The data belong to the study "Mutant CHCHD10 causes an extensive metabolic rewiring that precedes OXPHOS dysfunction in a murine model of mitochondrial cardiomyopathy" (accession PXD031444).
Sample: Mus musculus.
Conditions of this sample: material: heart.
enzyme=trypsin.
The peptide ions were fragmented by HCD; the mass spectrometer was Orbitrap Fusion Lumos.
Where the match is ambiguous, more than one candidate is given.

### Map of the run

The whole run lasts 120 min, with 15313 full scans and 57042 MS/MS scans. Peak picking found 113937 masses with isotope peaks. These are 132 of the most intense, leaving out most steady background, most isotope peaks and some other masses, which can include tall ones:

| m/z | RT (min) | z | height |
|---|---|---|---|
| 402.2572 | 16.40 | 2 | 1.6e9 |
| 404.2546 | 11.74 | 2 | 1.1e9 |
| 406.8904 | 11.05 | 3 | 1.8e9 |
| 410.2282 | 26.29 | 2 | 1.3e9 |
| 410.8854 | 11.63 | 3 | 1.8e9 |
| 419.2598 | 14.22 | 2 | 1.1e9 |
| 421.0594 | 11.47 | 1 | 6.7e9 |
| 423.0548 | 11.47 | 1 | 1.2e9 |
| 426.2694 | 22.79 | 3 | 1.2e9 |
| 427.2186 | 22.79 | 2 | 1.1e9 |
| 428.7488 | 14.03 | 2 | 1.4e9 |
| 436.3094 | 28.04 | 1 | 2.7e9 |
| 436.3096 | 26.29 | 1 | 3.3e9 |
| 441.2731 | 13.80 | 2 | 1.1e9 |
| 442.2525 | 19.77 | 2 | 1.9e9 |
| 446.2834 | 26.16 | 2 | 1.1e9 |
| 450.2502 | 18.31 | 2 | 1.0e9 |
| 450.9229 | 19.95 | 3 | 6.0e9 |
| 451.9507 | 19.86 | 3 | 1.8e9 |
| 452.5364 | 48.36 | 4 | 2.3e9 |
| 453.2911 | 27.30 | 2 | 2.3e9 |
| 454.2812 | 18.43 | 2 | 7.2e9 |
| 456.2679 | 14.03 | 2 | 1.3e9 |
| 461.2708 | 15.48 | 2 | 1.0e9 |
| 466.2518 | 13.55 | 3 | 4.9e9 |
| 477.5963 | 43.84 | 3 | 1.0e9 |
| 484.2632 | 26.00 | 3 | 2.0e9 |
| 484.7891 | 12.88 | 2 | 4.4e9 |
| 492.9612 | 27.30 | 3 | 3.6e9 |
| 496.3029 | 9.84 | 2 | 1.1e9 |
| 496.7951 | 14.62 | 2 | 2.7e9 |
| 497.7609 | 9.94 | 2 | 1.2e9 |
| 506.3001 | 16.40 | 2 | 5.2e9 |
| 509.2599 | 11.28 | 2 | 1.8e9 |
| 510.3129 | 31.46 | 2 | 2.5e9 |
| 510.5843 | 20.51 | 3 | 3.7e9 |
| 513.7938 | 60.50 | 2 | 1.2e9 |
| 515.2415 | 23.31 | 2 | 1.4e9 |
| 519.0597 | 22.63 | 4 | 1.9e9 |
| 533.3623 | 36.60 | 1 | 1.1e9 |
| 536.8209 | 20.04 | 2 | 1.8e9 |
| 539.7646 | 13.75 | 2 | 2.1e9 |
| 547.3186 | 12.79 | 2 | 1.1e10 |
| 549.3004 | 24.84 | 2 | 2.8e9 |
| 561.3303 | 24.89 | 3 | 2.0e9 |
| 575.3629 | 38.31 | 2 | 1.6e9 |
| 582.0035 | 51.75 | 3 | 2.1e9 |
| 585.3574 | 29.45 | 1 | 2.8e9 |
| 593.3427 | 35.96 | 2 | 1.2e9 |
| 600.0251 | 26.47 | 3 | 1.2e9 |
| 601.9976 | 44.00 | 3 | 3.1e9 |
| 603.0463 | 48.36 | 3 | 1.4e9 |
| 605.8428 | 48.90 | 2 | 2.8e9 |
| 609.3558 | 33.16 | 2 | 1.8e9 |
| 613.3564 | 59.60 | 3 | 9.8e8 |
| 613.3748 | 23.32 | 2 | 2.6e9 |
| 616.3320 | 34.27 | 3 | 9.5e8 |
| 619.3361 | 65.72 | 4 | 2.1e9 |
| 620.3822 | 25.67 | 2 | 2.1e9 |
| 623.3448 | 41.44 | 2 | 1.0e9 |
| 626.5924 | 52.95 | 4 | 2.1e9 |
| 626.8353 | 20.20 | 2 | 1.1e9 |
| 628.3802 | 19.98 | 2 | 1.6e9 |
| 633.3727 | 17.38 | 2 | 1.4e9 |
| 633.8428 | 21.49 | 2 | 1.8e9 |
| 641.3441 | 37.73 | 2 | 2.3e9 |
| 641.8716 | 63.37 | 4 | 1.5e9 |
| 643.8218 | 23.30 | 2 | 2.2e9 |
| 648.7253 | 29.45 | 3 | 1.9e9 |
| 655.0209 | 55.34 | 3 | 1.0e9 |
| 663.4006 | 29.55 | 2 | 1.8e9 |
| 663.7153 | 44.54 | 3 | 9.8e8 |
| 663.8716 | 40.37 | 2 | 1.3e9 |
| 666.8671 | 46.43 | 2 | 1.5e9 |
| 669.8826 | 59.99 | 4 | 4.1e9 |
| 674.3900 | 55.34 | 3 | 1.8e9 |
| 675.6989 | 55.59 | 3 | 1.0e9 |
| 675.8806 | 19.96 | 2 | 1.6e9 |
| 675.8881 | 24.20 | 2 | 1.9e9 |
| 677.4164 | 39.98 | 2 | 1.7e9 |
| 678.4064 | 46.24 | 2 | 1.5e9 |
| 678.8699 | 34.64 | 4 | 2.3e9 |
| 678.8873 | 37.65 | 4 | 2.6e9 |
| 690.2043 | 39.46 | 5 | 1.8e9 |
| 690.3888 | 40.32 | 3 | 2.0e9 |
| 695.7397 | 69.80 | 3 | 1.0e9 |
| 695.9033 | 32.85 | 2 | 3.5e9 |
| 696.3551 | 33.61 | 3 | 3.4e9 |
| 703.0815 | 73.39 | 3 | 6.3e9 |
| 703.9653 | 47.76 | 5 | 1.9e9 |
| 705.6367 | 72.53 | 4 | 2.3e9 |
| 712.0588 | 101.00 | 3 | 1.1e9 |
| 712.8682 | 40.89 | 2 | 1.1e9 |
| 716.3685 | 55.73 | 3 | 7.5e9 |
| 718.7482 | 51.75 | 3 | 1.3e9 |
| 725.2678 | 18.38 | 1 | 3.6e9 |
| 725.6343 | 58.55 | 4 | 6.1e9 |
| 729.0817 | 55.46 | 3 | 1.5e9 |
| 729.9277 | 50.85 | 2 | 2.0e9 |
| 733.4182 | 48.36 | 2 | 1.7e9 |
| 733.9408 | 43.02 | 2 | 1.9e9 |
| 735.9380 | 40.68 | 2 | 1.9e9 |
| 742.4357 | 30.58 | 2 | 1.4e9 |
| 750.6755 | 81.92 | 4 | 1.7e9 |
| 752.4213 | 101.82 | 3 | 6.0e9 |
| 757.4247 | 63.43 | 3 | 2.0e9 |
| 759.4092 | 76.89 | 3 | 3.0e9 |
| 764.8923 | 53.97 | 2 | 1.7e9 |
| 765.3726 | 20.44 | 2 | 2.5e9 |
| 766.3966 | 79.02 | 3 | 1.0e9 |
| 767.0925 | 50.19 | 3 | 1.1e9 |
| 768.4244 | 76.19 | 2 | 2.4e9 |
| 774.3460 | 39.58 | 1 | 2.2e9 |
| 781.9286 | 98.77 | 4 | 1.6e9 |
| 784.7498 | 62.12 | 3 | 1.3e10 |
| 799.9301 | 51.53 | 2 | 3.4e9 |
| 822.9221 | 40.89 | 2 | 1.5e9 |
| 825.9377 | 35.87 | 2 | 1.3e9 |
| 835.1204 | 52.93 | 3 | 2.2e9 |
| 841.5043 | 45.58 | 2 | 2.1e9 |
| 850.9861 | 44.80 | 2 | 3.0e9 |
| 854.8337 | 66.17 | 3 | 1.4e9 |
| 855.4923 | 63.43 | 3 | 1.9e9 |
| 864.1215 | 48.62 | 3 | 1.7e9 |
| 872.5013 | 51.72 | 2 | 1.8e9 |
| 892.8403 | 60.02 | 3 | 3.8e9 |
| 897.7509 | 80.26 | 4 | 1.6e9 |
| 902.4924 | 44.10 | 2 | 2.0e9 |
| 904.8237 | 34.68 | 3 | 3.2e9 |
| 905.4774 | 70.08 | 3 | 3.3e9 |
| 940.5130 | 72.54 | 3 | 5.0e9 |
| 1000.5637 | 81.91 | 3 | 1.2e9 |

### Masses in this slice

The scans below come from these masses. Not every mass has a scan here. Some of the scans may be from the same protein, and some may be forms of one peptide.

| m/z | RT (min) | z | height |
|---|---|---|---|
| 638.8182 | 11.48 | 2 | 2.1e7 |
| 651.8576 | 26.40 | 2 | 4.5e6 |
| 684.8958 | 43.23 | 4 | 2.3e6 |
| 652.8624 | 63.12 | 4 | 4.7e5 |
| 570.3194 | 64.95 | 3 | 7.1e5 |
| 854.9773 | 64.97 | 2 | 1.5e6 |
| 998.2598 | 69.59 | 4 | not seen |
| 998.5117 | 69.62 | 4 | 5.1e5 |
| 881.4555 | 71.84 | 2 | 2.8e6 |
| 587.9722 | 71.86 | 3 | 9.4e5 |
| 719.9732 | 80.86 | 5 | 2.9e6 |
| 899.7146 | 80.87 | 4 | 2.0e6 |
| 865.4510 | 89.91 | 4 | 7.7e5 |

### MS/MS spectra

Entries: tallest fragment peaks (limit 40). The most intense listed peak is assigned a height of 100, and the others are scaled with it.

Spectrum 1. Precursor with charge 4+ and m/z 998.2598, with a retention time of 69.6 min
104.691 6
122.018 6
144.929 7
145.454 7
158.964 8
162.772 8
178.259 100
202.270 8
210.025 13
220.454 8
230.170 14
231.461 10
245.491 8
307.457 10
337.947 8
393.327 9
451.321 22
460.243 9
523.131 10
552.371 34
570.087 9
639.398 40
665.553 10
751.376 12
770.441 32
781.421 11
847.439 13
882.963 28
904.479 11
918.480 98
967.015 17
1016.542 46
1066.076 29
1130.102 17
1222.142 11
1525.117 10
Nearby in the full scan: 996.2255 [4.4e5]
Ion assignments:
y1: 451.32
y2: 552.37
y3: 639.40
b4: 751.38
y4: 770.44
b13 2+: 847.44
b14 2+: 882.96
b15 2+: 918.48
b16 2+: 967.02
b17 2+: 1016.54
b18 2+: 1066.08
b19 2+: 1130.10
Peptide candidates:
1) (tmtpro)-TTEDLTGSRPLMSAAPVVQTQEAGDSC(cam)LMSTK(tmtpro) (probable)

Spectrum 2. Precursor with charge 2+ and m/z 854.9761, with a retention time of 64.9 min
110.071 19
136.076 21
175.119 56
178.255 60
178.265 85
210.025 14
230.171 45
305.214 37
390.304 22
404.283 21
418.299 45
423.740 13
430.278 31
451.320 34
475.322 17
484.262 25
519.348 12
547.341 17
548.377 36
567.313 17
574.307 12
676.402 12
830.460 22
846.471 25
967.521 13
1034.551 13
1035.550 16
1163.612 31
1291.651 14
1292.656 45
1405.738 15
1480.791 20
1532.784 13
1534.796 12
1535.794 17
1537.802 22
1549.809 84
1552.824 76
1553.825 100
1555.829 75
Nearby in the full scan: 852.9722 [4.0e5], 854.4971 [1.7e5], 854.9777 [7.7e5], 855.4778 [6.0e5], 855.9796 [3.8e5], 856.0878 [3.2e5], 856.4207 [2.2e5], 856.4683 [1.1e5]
Ion assignments:
y1: 175.12
tag ion: 305.21
a1: 390.30
b1: 418.30
y8 2+: 423.74
y4: 430.28
a2: 519.35
b2: 547.34
y8: 846.47
y10: 1034.55
y10 M+1: 1035.55
y12: 1291.65
Peptide candidates:
1) (tmtpro)-LEQTSSSLEAALR (confident)

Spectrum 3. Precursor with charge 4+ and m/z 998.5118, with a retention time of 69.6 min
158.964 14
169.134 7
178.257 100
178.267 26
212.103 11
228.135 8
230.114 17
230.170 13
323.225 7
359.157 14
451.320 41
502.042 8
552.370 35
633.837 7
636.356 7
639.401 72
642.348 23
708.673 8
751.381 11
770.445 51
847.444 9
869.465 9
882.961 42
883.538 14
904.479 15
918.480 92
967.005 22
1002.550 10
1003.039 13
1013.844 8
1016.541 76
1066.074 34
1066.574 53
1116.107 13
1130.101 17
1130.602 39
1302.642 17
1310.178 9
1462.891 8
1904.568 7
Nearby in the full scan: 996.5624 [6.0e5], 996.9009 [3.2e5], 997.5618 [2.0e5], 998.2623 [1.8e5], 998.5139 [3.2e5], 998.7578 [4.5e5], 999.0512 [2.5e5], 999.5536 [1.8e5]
Ion assignments:
internal QT-H2O: 212.10
internal VQ: 228.14
internal QT: 230.11
internal TQE: 359.16
y1: 451.32
y2: 552.37
b3: 636.36
y3: 639.40
b4: 751.38
y4: 770.45
b13 2+: 847.44
b14 2+: 882.96
b15 2+: 918.48
b16 2+: 967.01
b17 2+: 1016.54
b18 2+: 1066.07
b18 2+ M+1: 1066.57
b19 2+: 1130.10
y7: 1130.60
y9: 1302.64
Peptide candidates:
1) (tmtpro)-TTEDLTGSRPLMSAAPVVQTQEAGDSC(cam)LMSTK(tmtpro) at M+1 (confident)

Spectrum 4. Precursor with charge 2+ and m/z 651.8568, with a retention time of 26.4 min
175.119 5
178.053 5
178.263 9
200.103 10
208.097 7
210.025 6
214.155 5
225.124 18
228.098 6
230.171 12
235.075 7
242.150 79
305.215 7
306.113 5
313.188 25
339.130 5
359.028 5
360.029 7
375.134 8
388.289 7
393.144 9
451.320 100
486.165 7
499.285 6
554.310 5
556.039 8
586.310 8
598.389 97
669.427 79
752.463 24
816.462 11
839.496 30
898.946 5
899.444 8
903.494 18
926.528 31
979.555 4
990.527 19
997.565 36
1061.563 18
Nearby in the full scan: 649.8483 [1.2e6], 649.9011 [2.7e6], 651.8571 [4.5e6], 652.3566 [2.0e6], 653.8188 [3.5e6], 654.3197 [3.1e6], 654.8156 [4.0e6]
Ion assignments:
internal QA: 200.10
a2: 214.16
b2-NH3: 225.12
internal SM(ox): 235.08
b2: 242.15
tag ion: 305.22
internal SM(ox)A: 306.11
b3: 313.19
internal ASSM(ox): 393.14
y1: 451.32
y8-H2O 2+: 586.31
y2: 598.39
y3: 669.43
y4-CH4SO: 752.46
y4: 816.46
y5-CH4SO: 839.50
y5: 903.49
y6-CH4SO: 926.53
y6: 990.53
y7-CH4SO: 997.57
y7: 1061.56
Peptide candidates:
1) IQASSM(ox)AFK(tmtpro) (confident)

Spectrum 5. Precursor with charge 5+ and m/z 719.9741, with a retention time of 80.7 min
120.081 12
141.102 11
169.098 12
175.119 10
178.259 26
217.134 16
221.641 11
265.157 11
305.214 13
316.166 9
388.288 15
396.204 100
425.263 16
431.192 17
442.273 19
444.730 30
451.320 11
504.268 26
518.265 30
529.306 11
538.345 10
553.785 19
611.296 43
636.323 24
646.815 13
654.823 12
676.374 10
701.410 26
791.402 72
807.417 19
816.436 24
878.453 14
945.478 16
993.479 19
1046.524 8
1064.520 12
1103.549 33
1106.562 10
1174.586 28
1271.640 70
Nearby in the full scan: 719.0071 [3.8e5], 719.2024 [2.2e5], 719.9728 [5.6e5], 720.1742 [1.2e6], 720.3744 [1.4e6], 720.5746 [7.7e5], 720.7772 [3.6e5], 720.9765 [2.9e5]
Ion assignments:
imm. F: 120.08
internal PA-CO: 141.10
internal PA: 169.10
y1: 175.12
b1 2+: 221.64
b2 2+: 265.16
tag ion: 305.21
internal PFA: 316.17
b4 2+: 396.20
y3: 425.26
internal DPFA: 431.19
b1: 442.27
b5 2+: 444.73
b6 2+: 518.27
b2: 529.31
y4: 538.35
b7 2+: 553.79
b8 2+: 611.30
y11 2+: 636.32
b9 2+: 646.82
b3: 676.37
y5: 701.41
b4: 791.40
y6: 816.44
y7: 945.48
y8: 1046.52
y9: 1103.55
b7: 1106.56
y10: 1174.59
y11: 1271.64
Peptide candidates:
1) (tmtpro)-HSFDPFADASK(tmtpro)GDDLLPAGTEDYIHIR (confident)

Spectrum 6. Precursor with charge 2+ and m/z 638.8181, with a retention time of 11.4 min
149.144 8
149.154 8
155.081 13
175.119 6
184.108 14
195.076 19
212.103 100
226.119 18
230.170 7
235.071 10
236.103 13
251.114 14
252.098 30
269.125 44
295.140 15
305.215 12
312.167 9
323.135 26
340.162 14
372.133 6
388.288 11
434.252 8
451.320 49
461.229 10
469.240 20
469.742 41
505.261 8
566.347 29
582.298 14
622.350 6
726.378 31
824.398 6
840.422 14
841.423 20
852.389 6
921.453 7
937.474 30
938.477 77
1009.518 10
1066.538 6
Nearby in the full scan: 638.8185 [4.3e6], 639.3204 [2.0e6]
Ion assignments: none
Peptide candidates: none found

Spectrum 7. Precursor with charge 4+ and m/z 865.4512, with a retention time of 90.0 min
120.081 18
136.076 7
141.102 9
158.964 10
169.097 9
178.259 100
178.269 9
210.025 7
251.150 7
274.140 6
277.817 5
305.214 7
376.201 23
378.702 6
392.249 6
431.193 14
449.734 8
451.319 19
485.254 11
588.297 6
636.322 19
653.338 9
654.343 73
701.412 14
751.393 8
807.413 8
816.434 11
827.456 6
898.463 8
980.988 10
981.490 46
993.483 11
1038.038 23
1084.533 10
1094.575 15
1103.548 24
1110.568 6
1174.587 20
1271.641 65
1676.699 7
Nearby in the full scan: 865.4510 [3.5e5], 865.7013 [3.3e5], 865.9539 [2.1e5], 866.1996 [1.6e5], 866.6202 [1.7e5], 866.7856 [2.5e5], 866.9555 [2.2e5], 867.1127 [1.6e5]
Against scan 5, the neutral mass is about 137.06 Da lighter. Shared peaks include that scan's y5, y6, y9, y10, y11 and y11 2+. Shifted by that mass: that scan's b2 to 392.25 (b1 here), b4 to 654.34 (b3 here).
Ion assignments:
imm. F: 120.08
imm. Y: 136.08
internal PA-CO: 141.10
internal PA: 169.10
internal IH: 251.15
tag ion: 305.21
b1: 392.25
internal DPFA: 431.19
y11 2+: 636.32
b3: 654.34
y5: 701.41
b4: 751.39
y6: 816.43
b5: 898.46
b13 2+: 981.49
b14 2+: 1038.04
b7: 1084.53
b15 2+: 1094.58
y9: 1103.55
y10: 1174.59
y11: 1271.64
Peptide candidates:
1) (tmtpro)-SFDPFADASK(tmtpro)GDDLLPAGTEDYIHIR (probable)

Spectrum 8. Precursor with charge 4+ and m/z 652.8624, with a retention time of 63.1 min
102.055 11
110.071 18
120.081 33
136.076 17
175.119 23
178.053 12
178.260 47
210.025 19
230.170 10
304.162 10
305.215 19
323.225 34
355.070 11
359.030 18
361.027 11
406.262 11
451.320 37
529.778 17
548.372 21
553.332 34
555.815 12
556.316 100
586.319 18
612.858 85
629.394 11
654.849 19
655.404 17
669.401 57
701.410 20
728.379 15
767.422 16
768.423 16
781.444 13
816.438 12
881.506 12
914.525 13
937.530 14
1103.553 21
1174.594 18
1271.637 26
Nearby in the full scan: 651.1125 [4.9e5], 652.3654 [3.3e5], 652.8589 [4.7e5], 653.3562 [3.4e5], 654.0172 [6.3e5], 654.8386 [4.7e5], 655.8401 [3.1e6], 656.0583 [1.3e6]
Relative to scan 7, the neutral mass is about 850.36 Da lighter. Shared peaks include that scan's y5, y6, y9, y10 and y11. Shifted by that mass, divided by the ion's charge: scan 7's b13 2+ to 556.32 (b5 2+ here), b14 2+ to 612.86 (b6 2+ here), b15 2+ to 669.40 (b7 2+ here).
Ion assignments:
imm. E: 102.06
imm. H: 110.07
imm. Y: 136.08
y1: 175.12
tag ion: 305.22
b5 2+: 556.32
b6 2+: 612.86
b7 2+: 669.40
y5: 701.41
y6: 816.44
y9: 1103.55
y10: 1174.59
y11: 1271.64
Peptide candidates:
1) (tmtpro)-SK(tmtpro)GDDLLPAGTEDYIHIR (probable)

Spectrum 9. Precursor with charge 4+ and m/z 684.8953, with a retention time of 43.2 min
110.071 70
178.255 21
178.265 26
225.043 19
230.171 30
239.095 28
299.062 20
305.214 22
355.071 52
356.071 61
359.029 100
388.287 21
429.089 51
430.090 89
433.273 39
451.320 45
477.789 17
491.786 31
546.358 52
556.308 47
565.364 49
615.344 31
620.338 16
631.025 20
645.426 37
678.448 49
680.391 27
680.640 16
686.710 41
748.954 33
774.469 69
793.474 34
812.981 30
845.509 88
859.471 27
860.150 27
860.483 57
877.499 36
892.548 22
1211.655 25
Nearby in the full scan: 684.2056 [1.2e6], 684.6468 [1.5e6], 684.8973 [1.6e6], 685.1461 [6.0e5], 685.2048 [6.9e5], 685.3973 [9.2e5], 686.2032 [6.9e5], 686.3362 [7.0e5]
Ion assignments:
imm. H: 110.07
tag ion: 305.21
b1: 433.27
y1: 451.32
b6 2+: 491.79
b2: 546.36
b7 2+: 556.31
y2: 565.36
b11 3+: 615.34
b8 2+: 620.34
y11 3+: 631.03
b3: 645.43
y3: 678.45
parent-NH3 4+: 680.39
parent-NH3 4+ M+1: 680.64
b13 3+: 686.71
y8 2+: 748.95
b4: 774.47
y4: 793.47
y9 2+: 812.98
b5: 845.51
y10 2+: 877.50
y5: 892.55
Peptide candidates:
1) (tmtpro)-QLVEAHEQGK(tmtpro)DVDLNK(tmtpro) at M+1 (confident)

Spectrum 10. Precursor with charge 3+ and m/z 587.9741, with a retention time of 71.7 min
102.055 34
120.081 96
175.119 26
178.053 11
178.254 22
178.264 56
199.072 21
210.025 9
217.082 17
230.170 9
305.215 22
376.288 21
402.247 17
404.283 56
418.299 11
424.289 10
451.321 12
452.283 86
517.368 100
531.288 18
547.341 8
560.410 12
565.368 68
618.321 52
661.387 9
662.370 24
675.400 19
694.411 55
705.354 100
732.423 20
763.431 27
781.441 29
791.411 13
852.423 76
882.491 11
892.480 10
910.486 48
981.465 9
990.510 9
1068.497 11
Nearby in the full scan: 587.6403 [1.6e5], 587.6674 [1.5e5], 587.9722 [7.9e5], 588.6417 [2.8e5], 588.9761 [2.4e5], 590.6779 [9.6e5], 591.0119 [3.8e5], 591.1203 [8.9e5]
Ion assignments:
imm. E: 102.06
imm. F: 120.08
y1: 175.12
internal ES-H2O: 199.07
internal ES: 217.08
tag ion: 305.22
y3: 402.25
a1: 424.29
b1: 452.28
y4: 531.29
b2: 565.37
y5: 618.32
b3: 694.41
y6: 705.35
b4-H2O: 763.43
b4: 781.44
y7: 852.42
a5: 882.49
b5-H2O: 892.48
b5: 910.49
y8: 981.47
y9: 1068.50
Peptide candidates:
1) (tmtpro)-FLESEFSSENLR (confident)

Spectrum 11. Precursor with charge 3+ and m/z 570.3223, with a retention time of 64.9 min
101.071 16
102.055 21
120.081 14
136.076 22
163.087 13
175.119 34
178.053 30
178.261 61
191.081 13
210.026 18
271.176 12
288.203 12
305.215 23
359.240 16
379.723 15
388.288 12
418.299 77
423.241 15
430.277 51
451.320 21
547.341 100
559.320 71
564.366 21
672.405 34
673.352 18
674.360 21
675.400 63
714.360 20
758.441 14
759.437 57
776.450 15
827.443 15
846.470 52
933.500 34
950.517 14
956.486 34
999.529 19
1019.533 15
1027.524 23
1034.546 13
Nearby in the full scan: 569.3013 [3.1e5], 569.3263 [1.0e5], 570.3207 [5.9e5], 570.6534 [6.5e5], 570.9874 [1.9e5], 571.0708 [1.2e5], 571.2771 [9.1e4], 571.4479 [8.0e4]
The same neutral mass as scan 2, in a different charge state and at about the same time. Recurring here: that scan's b1, b2, y1, y4, y8 and y10.
Ion assignments:
imm. Q: 101.07
imm. E: 102.06
y1: 175.12
y2-NH3: 271.18
y2: 288.20
tag ion: 305.22
y3: 359.24
b1: 418.30
y4: 430.28
b2: 547.34
y5: 559.32
y6: 672.41
b3: 675.40
b4-H2O: 758.44
y7: 759.44
b4: 776.45
y8: 846.47
y9: 933.50
b6: 950.52
b7-H2O: 1019.53
y10: 1034.55
Peptide candidates:
1) (tmtpro)-LEQTSSSLEAALR (probable)

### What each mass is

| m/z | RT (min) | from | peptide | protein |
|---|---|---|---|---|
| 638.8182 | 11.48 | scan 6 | unassigned | - |
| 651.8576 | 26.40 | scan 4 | IQASSM(ox)AFK(tmtpro) | Tagln2 |
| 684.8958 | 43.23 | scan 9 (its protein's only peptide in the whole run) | (tmtpro)-QLVEAHEQGK(tmtpro)DVDLNK(tmtpro) at M+1 | Elp3 (rests on one peptide) |
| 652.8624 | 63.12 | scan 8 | (tmtpro)-SK(tmtpro)GDDLLPAGTEDYIHIR | Eif1 |
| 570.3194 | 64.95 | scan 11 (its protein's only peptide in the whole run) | (tmtpro)-LEQTSSSLEAALR | Caskin2 (rests on one peptide) |
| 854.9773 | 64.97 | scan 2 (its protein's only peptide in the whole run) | (tmtpro)-LEQTSSSLEAALR | Caskin2 (rests on one peptide) |
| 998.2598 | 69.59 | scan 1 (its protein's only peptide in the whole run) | (tmtpro)-TTEDLTGSRPLMSAAPVVQTQEAGDSC(cam)LMSTK(tmtpro) | Adprhl1 (rests on one peptide) |
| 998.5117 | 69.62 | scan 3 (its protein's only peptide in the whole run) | (tmtpro)-TTEDLTGSRPLMSAAPVVQTQEAGDSC(cam)LMSTK(tmtpro) at M+1 | Adprhl1 (rests on one peptide) |
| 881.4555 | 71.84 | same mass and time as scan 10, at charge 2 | (tmtpro)-FLESEFSSENLR | Rgs6 (or a close relative) |
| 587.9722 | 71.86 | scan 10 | (tmtpro)-FLESEFSSENLR | Rgs6 (or a close relative) |
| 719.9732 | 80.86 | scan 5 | (tmtpro)-HSFDPFADASK(tmtpro)GDDLLPAGTEDYIHIR | Eif1 |
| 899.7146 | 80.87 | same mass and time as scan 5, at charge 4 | (tmtpro)-HSFDPFADASK(tmtpro)GDDLLPAGTEDYIHIR | Eif1 |
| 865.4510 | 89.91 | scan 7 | (tmtpro)-SFDPFADASK(tmtpro)GDDLLPAGTEDYIHIR | Eif1 |

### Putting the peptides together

- Scans 5, 7 and 8: 3 peptides of Eukaryotic translation initiation factor 1 (Eif1, P48024). These scans cover residues 8-34 of its 113 residues.